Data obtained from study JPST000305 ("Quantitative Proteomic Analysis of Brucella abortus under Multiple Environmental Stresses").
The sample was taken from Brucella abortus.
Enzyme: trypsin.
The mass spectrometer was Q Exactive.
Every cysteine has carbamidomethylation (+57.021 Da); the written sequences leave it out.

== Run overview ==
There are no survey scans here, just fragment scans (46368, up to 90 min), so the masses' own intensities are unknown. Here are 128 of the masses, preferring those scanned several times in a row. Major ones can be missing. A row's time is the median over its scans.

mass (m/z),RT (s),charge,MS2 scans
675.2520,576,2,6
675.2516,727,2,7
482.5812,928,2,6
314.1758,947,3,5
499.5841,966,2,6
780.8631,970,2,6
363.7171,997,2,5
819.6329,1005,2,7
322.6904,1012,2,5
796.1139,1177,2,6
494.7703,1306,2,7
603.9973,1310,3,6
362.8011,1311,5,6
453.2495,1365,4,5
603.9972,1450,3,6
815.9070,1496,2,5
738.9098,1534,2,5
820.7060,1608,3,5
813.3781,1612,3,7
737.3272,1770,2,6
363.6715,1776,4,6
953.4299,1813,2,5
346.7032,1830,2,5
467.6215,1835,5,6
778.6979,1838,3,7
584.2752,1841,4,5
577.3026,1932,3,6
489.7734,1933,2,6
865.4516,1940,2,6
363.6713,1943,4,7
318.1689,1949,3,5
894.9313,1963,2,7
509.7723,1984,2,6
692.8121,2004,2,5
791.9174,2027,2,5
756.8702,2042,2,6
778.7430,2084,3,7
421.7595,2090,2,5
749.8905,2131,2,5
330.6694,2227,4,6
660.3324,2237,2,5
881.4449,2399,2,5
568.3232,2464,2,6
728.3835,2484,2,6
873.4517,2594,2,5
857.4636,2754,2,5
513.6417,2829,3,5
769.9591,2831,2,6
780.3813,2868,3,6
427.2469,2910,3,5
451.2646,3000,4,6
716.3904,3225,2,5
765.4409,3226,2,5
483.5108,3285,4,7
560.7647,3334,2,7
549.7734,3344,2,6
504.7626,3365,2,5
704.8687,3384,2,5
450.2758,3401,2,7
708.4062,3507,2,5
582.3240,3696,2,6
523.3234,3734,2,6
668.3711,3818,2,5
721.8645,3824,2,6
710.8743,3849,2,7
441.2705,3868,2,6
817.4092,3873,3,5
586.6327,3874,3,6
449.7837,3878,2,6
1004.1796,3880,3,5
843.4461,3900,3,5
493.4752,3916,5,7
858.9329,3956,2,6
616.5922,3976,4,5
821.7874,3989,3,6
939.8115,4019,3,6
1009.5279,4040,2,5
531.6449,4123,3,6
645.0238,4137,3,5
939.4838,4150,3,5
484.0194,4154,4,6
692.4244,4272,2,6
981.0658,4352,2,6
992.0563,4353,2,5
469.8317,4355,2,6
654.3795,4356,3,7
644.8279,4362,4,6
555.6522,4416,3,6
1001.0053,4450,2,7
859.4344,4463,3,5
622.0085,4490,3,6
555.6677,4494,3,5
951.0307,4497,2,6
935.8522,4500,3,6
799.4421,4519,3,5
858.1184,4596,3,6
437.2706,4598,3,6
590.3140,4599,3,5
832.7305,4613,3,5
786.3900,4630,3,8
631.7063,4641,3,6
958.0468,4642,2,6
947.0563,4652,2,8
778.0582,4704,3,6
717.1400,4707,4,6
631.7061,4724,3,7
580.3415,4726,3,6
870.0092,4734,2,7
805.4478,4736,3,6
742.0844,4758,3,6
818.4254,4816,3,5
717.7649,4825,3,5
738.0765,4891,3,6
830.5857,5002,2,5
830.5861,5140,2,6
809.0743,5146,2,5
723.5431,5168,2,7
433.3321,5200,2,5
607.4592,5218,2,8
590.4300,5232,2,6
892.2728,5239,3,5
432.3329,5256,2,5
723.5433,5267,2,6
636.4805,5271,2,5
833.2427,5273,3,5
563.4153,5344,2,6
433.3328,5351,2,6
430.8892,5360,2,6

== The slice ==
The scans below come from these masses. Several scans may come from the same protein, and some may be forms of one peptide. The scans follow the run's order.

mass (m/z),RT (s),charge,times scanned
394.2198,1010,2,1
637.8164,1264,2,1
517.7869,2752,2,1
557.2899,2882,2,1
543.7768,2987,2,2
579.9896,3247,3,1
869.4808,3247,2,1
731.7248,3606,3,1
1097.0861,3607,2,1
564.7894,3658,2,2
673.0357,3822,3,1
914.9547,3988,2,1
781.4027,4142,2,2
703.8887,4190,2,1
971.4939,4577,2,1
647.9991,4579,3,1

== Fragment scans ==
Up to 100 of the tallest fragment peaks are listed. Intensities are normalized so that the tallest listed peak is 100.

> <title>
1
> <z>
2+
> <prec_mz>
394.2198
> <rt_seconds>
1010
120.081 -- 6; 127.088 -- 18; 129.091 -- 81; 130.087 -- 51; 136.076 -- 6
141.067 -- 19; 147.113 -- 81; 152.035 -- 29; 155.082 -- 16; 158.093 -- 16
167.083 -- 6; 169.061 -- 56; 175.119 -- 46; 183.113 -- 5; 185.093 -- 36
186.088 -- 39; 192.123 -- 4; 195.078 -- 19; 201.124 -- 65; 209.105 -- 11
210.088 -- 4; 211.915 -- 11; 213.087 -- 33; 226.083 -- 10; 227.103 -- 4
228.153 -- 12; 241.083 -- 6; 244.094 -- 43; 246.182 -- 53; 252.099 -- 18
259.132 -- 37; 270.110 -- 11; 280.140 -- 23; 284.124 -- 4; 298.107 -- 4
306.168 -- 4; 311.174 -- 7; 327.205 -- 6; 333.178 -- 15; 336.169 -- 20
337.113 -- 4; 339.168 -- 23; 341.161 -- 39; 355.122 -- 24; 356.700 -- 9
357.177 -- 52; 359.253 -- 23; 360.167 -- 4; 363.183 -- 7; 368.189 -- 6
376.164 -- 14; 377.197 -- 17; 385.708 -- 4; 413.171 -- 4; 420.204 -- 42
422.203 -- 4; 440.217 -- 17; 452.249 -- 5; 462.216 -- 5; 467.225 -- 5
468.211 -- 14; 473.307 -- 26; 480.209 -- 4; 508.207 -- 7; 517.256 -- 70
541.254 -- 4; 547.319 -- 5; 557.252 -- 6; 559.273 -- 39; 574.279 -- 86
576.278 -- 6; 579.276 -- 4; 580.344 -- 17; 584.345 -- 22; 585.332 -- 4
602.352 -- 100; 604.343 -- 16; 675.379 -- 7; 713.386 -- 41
Likeliest peptide: GQENLVK (prob. 0.55); else something unlisted (prob. 0.45)
Source protein: Hypothetical transglycolase (BruAb1_1443, Q57C61), if the peptide is right
Fragment annotation: 147.113 y1, 246.182 y2, 473.307 y4, 602.352 y5, 186.088 b2, 130.087 y1-NH3, 584.345 y5-H2O, 713.386 y6-NH3, 356.700 y6-H2O^2+, 169.061 b2-NH3, 298.107 b3-NH3, 158.093 a2, 385.708 p-NH3^2+, 327.205 int(NLV), 339.168 int(ENL-H2O), 357.177 int(ENL)
Probable co-eluting peptide: DPGPGGMR (2+, m/z 393.68): 175.119 y1, 213.087 b2, 270.110 b3, 363.183 y3, 420.204 y4, 517.256 y5, 574.279 y6

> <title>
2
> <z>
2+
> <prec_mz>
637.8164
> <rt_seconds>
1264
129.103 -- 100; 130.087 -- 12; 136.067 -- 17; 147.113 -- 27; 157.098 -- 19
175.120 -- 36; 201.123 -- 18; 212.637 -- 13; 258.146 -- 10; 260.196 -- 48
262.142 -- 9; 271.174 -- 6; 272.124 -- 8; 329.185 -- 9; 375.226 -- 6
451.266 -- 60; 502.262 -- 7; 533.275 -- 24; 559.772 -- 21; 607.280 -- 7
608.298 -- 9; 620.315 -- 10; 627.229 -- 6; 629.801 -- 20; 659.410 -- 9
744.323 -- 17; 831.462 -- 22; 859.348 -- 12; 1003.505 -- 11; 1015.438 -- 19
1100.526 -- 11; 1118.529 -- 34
Likeliest peptide: GVDGDGDGKVDLK (prob. 0.99)
Source protein: Hypothetical transglycolase (BruAb1_1443, Q57C61)
Fragment annotation: 147.113 y1, 260.196 y2, 375.226 y3, 659.410 y6, 831.462 y8, 1003.505 y10, 502.262 y10^2+, 1118.529 y11, 559.772 y11^2+, 157.098 b2, 272.124 b3, 1015.438 b11, 130.087 y1-NH3, 1100.526 y11-H2O, 129.103 a2

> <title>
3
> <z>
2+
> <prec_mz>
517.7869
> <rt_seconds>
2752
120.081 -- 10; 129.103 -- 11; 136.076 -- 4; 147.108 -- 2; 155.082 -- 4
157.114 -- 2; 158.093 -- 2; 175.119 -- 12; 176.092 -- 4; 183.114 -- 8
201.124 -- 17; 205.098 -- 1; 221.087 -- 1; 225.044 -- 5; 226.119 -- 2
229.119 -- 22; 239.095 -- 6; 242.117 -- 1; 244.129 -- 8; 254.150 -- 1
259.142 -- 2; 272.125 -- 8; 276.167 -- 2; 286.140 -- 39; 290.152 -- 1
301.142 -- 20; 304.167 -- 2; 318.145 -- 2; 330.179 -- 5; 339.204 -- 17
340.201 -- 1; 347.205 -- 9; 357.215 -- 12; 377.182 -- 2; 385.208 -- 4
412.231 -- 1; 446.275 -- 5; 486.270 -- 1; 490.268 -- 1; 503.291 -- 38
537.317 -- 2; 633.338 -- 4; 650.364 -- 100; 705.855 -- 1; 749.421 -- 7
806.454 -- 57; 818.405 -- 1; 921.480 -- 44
Likeliest peptide: IDGVFGVATR (prob. 0.99)
Source protein: Hypothetical transglycolase (BruAb1_1443, Q57C61)
Fragment annotation: 175.119 y1, 276.167 y2, 347.205 y3, 446.275 y4, 503.291 y5, 650.364 y6, 806.454 y8, 921.480 y9, 229.119 b2, 286.140 b3, 385.208 b4, 158.093 y1-NH3, 259.142 y2-NH3, 330.179 y3-NH3, 486.270 y5-NH3, 633.338 y6-NH3, 201.124 a2, 357.215 a4, 205.098 int(FG), 272.125 int(DGV), 304.167 int(GVF), 120.081 immonium F

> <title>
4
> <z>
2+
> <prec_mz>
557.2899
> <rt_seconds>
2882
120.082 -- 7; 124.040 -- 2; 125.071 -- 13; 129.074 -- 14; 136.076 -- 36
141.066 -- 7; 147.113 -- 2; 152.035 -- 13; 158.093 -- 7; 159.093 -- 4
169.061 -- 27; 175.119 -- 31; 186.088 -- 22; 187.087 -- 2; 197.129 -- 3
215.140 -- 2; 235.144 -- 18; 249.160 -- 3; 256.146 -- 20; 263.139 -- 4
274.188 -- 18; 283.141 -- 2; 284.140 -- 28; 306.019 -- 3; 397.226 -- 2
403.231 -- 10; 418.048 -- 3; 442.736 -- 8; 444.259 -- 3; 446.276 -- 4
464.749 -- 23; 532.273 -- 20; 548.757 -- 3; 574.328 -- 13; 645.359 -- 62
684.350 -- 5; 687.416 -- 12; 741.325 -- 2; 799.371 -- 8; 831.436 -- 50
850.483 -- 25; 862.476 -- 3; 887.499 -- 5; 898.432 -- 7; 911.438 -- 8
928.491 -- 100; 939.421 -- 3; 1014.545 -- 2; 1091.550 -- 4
Likeliest peptide: GQPWLEEVR (prob. 0.99)
Source protein: Hypothetical transglycolase (BruAb1_1443, Q57C61)
Fragment annotation: 175.119 y1, 274.188 y2, 403.231 y3, 532.273 y4, 645.359 y5, 831.436 y6, 928.491 y7, 464.749 y7^2+, 186.088 b2, 283.141 b3, 169.061 b2-NH3, 158.093 a2, 256.146 int(PW-CO), 284.140 int(PW), 397.226 int(PWL), 159.093 immonium W

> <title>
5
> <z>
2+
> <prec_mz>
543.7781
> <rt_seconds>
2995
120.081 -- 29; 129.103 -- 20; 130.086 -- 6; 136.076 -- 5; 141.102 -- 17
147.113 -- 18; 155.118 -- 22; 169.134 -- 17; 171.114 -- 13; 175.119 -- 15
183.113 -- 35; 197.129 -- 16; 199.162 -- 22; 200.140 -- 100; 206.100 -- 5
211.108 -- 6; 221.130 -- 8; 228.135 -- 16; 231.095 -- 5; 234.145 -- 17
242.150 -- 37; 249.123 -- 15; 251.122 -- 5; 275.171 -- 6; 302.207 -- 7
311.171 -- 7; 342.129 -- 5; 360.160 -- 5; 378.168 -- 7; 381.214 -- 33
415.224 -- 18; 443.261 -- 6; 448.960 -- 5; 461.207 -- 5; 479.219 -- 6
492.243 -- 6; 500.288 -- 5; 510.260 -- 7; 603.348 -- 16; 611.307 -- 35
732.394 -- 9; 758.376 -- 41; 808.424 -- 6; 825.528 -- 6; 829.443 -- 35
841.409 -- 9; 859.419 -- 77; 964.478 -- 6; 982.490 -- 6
Likeliest peptide: NLTFTEFSK (prob. 0.99)
Source protein: Hypothetical transglycolase (BruAb1_1443, Q57C61)
Fragment annotation: 147.113 y1, 234.145 y2, 381.214 y3, 510.260 y4, 611.307 y5, 758.376 y6, 859.419 y7, 228.135 b2, 129.103 y1-H2O, 130.086 y1-NH3, 492.243 y4-H2O, 841.409 y7-H2O, 211.108 b2-NH3, 311.171 b3-H2O, 200.140 a2, 221.130 int(TF-CO), 249.123 int(TF), 378.168 int(FTE), 120.081 immonium F

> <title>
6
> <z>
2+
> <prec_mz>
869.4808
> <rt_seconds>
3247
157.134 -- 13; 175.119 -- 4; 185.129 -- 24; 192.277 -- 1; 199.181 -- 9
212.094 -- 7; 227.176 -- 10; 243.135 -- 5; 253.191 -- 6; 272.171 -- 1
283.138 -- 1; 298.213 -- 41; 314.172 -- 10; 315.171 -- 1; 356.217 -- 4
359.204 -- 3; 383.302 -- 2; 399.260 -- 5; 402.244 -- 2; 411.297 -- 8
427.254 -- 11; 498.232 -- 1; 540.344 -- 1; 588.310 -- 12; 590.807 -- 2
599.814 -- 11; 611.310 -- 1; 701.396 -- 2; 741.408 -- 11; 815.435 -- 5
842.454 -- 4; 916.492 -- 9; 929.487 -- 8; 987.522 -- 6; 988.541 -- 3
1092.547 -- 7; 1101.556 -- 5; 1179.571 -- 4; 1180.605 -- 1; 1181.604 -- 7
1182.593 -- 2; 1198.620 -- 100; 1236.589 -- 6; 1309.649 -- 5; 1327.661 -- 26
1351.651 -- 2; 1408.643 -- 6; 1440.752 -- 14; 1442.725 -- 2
Likeliest peptide: AIIIEPNATNIGENIR (prob. 0.99)
Source protein: DUF218 domain-containing protein (BruAb1_2087, Q57AE8)
Fragment annotation: 175.119 y1, 402.244 y3, 588.310 y5, 701.396 y6, 815.435 y7, 916.492 y8, 987.522 y9, 1101.556 y10, 1198.620 y11, 599.814 y11^2+, 1327.661 y12, 1440.752 y13, 185.129 b2, 298.213 b3, 411.297 b4, 540.344 b5, 1180.605 y11-H2O, 1181.604 y11-NH3, 590.807 y11-H2O^2+, 1309.649 y12-H2O, 157.134 a2, 383.302 a4, 199.181 int(II-CO), 227.176 int(II), 243.135 int(IE), 283.138 int(PNA), 356.217 int(IIE), 498.232 int(PNATN)
Probable co-eluting peptide: ISMGDGSYSTPVWSPR (2+, m/z 870.41): 272.171 y2, 359.204 y3, 741.408 y6, 842.454 y7, 929.487 y8, 1092.547 y9, 1408.643 y13

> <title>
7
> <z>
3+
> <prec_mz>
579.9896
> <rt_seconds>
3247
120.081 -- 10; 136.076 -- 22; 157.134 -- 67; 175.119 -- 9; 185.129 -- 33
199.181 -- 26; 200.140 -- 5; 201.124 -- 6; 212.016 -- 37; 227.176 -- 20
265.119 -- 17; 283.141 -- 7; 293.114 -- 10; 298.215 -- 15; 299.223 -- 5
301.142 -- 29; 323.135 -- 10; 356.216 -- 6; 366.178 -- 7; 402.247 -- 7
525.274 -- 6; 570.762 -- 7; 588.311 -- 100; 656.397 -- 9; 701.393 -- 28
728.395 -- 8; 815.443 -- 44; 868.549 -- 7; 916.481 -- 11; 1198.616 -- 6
The same neutral mass as scan 6, at another charge and at about the same time. Shared peaks include that scan's b3, y1, y3, y5, y6, y7, y8 and y11.
Likeliest peptide: AIIIEPNATNIGENIR (prob. 0.99)
Source protein: DUF218 domain-containing protein (BruAb1_2087, Q57AE8)
Fragment annotation: 175.119 y1, 402.247 y3, 588.311 y5, 701.393 y6, 815.443 y7, 916.481 y8, 1198.616 y11, 185.129 b2, 298.215 b3, 157.134 a2, 199.181 int(II-CO), 227.176 int(II), 283.141 int(PNA), 356.216 int(IIE)

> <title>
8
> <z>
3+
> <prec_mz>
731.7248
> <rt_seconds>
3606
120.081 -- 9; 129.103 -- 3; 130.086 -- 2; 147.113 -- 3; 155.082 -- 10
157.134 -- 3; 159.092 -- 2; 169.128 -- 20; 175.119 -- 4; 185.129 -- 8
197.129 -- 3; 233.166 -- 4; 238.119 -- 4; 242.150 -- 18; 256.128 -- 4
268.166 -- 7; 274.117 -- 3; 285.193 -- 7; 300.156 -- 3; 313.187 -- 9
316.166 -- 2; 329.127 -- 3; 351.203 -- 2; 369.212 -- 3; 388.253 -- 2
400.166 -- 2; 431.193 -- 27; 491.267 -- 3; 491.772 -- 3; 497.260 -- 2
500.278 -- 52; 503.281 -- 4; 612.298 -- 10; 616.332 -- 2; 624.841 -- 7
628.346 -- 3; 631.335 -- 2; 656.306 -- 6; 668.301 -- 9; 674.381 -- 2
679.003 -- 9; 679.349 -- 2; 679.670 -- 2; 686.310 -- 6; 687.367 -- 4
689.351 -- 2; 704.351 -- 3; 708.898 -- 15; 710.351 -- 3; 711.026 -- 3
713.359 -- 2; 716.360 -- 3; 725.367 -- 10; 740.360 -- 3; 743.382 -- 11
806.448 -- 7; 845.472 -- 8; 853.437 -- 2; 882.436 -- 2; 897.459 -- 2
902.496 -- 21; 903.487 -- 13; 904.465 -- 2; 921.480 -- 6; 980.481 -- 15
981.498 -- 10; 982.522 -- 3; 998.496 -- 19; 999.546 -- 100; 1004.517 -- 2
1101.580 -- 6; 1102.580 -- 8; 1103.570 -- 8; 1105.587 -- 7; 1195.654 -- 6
Likeliest peptide: LAGAPAFDPGTPVPGLTQDQLK (prob. 0.99)
Source protein: Hypothetical transglycolase (BruAb1_1443, Q57C61)
Fragment annotation: 147.113 y1, 388.253 y3, 503.281 y4, 631.335 y5, 845.472 y7, 902.496 y8, 999.546 y9, 500.278 y9^2+, 1195.654 y11, 185.129 b2, 242.150 b3, 313.187 b4, 628.346 b7, 743.382 b8, 897.459 b10, 998.496 b11, 129.103 y1-H2O, 130.086 y1-NH3, 982.522 y9-NH3, 491.267 y9-H2O^2+, 491.772 y9-NH3^2+, 725.367 b8-H2O, 980.481 b11-H2O, 157.134 a2, 285.193 a4, 155.082 int(PG), 197.129 int(PV), 238.119 int(PGT-H2O), 256.128 int(PGT), 268.166 int(PGL), 316.166 int(PAF), 351.203 int(PVPG), 369.212 int(PGLT), 431.193 int(PAFD), 612.298 int(PGLTQD), 120.081 immonium F

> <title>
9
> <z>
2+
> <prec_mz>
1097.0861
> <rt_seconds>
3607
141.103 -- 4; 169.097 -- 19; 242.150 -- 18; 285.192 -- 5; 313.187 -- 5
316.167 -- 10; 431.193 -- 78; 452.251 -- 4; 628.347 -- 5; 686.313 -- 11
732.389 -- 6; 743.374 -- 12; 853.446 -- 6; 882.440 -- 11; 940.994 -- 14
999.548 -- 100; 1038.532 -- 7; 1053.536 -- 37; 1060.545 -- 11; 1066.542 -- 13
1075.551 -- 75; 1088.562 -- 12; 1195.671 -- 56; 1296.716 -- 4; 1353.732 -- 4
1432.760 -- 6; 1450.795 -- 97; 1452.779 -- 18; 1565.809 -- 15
The same neutral mass as scan 8, in a different charge state and at about the same time. Recurring here: that scan's b3, b4, b7, b8, y9 and y11.
Likeliest peptide: LAGAPAFDPGTPVPGLTQDQLK (prob. 0.90)
Source protein: Hypothetical transglycolase (BruAb1_1443, Q57C61)
Fragment annotation: 732.389 y6, 999.548 y9, 1195.671 y11, 1296.716 y12, 1353.732 y13, 1450.795 y14, 1565.809 y15, 940.994 y18^2+, 242.150 b3, 313.187 b4, 628.347 b7, 743.374 b8, 285.192 a4, 1088.562 p-NH3^2+, 141.103 int(AP-CO), 169.097 int(AP), 316.167 int(PAF), 431.193 int(PAFD), 452.251 int(PGTPV)

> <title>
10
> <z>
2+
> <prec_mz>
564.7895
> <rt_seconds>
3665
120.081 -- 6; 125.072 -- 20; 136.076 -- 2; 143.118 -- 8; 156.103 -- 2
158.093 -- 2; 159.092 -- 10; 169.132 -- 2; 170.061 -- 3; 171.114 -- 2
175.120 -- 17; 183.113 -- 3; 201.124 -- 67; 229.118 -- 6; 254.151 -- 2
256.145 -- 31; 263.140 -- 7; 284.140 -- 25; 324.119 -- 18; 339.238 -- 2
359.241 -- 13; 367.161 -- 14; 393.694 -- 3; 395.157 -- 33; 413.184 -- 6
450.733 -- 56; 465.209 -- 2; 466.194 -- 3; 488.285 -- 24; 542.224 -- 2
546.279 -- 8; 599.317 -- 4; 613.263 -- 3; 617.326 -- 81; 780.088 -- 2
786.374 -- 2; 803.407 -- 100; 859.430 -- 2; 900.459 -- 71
Likeliest peptide: DLPWEEAIR (prob. 0.99)
Source protein: Hypothetical transglycolase (BruAb1_1443, Q57C61)
Fragment annotation: 175.120 y1, 359.241 y3, 488.285 y4, 617.326 y5, 803.407 y6, 900.459 y7, 450.733 y7^2+, 229.118 b2, 158.093 y1-NH3, 599.317 y5-H2O, 786.374 y6-NH3, 393.694 y6-NH3^2+, 201.124 a2, 256.145 int(PW-CO), 284.140 int(PW), 413.184 int(PWE), 542.224 int(PWEE), 613.263 int(PWEEA), 159.092 immonium W

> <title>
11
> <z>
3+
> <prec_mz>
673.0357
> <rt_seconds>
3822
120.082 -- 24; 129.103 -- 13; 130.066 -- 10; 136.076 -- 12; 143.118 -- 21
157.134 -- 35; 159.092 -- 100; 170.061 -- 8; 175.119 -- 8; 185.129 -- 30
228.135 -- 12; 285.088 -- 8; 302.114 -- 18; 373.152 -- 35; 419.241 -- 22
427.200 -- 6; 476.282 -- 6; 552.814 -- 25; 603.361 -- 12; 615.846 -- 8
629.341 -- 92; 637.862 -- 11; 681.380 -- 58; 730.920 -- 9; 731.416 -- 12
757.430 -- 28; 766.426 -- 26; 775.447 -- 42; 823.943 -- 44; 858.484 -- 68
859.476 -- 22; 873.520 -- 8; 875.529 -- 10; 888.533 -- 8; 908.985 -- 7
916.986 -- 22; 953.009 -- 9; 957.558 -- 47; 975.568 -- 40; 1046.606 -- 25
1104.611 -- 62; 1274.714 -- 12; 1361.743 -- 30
Likeliest peptide: LAWDAVSGIFVTKPQTQR (prob. 0.99)
Source protein: DUF218 domain-containing protein (BruAb1_2087, Q57AE8)
Fragment annotation: 175.119 y1, 629.341 y5, 757.430 y6, 858.484 y7, 957.558 y8, 1104.611 y9, 552.814 y9^2+, 1274.714 y11, 637.862 y11^2+, 1361.743 y12, 681.380 y12^2+, 730.920 y13^2+, 766.426 y14^2+, 823.943 y15^2+, 916.986 y16^2+, 185.129 b2, 157.134 a2, 302.114 int(WD), 373.152 int(AWD), 120.082 immonium F, 159.092 immonium W, 731.416 y13^2+ iso1

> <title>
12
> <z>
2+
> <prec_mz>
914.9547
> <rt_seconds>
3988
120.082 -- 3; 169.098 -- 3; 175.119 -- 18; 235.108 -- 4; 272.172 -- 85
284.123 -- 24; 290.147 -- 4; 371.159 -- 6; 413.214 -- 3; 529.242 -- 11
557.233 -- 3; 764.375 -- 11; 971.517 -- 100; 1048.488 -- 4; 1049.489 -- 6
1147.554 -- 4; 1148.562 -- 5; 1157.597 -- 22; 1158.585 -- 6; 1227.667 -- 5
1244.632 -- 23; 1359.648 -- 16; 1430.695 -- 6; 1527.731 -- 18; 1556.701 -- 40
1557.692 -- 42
Likeliest peptide: LGMPADSWPTQELLDR (prob. 0.99)
Source protein: Hypothetical transglycolase (BruAb1_1443, Q57C61)
Fragment annotation: 175.119 y1, 290.147 y2, 971.517 y8, 1157.597 y9, 1244.632 y10, 1359.648 y11, 1430.695 y12, 764.375 y13^2+, 169.098 int(PA), 284.123 int(PAD), 371.159 int(PADS), 557.233 int(PADSW)

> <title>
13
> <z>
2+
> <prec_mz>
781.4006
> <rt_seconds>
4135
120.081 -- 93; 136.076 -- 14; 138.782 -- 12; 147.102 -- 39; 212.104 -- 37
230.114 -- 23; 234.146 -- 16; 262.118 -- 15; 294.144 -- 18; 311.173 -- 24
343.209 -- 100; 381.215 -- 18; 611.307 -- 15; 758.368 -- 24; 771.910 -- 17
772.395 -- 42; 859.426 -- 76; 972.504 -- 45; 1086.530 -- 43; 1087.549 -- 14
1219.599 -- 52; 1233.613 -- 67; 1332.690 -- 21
Compared with scan 5, this peptide measures about 475.25 Da heavier. Recurring here: that scan's y2, y3, y5, y6 and y7.
Likeliest peptide: QTVFNLTFTEFSK (prob. 0.99)
Source protein: Hypothetical transglycolase (BruAb1_1443, Q57C61)
Fragment annotation: 234.146 y2, 381.215 y3, 611.307 y5, 758.368 y6, 859.426 y7, 972.504 y8, 1233.613 y10, 1332.690 y11, 230.114 b2, 212.104 b2-H2O, 311.173 b3-H2O, 772.395 p-H2O^2+, 262.118 int(FN), 120.081 immonium F

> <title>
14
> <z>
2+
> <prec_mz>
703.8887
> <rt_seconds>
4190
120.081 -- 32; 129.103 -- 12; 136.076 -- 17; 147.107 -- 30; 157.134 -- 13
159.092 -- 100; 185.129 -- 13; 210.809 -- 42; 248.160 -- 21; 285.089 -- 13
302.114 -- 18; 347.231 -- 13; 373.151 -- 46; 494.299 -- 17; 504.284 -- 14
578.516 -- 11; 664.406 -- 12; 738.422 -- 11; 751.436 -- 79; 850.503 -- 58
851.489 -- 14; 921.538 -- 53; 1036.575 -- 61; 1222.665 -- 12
Against scan 11, this peptide measures about 610.32 Da lighter. Recurring here: scan 11's b2. Shifted by that mass: that scan's y7 to 248.160 (y2 here), y8 to 347.231 (y3 here), y9 to 494.299 (y4 here), y11 to 664.406 (y6 here), y12 to 751.436 (y7 here).
Likeliest peptide: LAWDAVSGIFVTK (prob. 0.99)
Source protein: DUF218 domain-containing protein (BruAb1_2087, Q57AE8)
Fragment annotation: 248.160 y2, 347.231 y3, 494.299 y4, 664.406 y6, 751.436 y7, 850.503 y8, 921.538 y9, 1036.575 y10, 1222.665 y11, 185.129 b2, 129.103 y1-H2O, 157.134 a2, 302.114 int(WD), 373.151 int(AWD), 120.081 immonium F, 159.092 immonium W

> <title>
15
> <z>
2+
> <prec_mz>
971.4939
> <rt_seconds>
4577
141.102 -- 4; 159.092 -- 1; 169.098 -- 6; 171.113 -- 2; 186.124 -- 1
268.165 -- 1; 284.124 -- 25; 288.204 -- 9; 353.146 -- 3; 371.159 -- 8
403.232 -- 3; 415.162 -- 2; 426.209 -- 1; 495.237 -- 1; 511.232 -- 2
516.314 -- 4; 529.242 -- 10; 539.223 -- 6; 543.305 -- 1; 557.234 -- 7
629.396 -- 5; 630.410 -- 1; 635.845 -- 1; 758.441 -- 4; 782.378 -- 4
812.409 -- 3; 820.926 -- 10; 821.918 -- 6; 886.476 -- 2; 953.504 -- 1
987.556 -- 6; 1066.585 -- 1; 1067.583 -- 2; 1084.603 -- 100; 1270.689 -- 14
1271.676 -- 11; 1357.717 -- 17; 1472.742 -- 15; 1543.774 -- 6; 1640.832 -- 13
Against scan 12, this peptide measures about 113.08 Da heavier. Moved by the same mass: that scan's y1 to 288.204 (y2 here), y2 to 403.232 (y3 here), y8 to 1084.603 (y9 here), y9 to 1270.689 (y10 here), y10 to 1357.717 (y11 here).
Likeliest peptide: LGMPADSWPTQELLDRL (prob. 0.99)
Source protein: Hypothetical transglycolase (BruAb1_1443, Q57C61)
Fragment annotation: 288.204 y2, 403.232 y3, 516.314 y4, 629.396 y5, 758.441 y6, 987.556 y8, 1084.603 y9, 1270.689 y10, 635.845 y10^2+, 1357.717 y11, 1472.742 y12, 1543.774 y13, 1640.832 y14, 820.926 y14^2+, 171.113 b2, 1066.585 y9-H2O, 1067.583 y9-NH3, 812.409 y14-NH3^2+, 141.102 int(PA-CO), 169.098 int(PA), 284.124 int(PAD), 371.159 int(PADS), 415.162 int(MPAD), 557.234 int(PADSW), 159.092 immonium W

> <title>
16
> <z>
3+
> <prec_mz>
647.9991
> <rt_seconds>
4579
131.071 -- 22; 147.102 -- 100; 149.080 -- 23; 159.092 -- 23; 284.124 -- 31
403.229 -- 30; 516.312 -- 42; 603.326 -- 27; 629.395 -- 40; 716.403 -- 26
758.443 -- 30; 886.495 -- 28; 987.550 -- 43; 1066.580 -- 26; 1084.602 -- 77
Same neutral mass as scan 15, in a different charge state and at about the same time. Shared peaks include that scan's y3, y4, y5, y6, y8 and y9.
Likeliest peptide: LGMPADSWPTQELLDRL (prob. 0.90)
Source protein: Hypothetical transglycolase (BruAb1_1443, Q57C61)
Fragment annotation: 403.229 y3, 516.312 y4, 629.395 y5, 758.443 y6, 886.495 y7, 987.550 y8, 1084.602 y9, 1066.580 y9-H2O, 284.124 int(PAD), 159.092 immonium W

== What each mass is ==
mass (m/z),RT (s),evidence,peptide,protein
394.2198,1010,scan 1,GQENLVK (uncertain),"Hypothetical transglycolase (Q57C61), if the peptide is right"
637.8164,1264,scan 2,GVDGDGDGKVDLK,Hypothetical transglycolase (Q57C61)
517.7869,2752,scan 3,IDGVFGVATR,Hypothetical transglycolase (Q57C61)
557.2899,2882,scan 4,GQPWLEEVR,Hypothetical transglycolase (Q57C61)
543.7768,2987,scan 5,NLTFTEFSK,Hypothetical transglycolase (Q57C61)
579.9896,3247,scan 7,AIIIEPNATNIGENIR,DUF218 domain-containing protein (Q57AE8)
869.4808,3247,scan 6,AIIIEPNATNIGENIR,DUF218 domain-containing protein (Q57AE8)
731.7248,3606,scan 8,LAGAPAFDPGTPVPGLTQDQLK,Hypothetical transglycolase (Q57C61)
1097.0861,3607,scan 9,LAGAPAFDPGTPVPGLTQDQLK,Hypothetical transglycolase (Q57C61)
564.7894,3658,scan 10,DLPWEEAIR,Hypothetical transglycolase (Q57C61)
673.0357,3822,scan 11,LAWDAVSGIFVTKPQTQR,DUF218 domain-containing protein (Q57AE8)
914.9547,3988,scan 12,LGMPADSWPTQELLDR,Hypothetical transglycolase (Q57C61)
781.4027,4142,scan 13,QTVFNLTFTEFSK,Hypothetical transglycolase (Q57C61)
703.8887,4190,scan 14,LAWDAVSGIFVTK,DUF218 domain-containing protein (Q57AE8)
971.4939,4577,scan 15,LGMPADSWPTQELLDRL,Hypothetical transglycolase (Q57C61)
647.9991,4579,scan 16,LGMPADSWPTQELLDRL,Hypothetical transglycolase (Q57C61)

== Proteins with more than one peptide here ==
- Scans 2, 3, 4, 5, 8, 9, 10, 12, 13, 15 and 16: 9 peptides of Hypothetical transglycolase (BruAb1_1443, Q57C61). These scans cover residues 88-100, 214-226, 248-256, 260-268, 338-359, 375-384 and 394-410 of its 410 residues. Scan 1 may belong here too.
- Scans 6, 7, 11 and 14: 3 peptides of DUF218 domain-containing protein (BruAb1_2087, Q57AE8). These scans cover residues 89-104 and 110-127 of its 211 residues.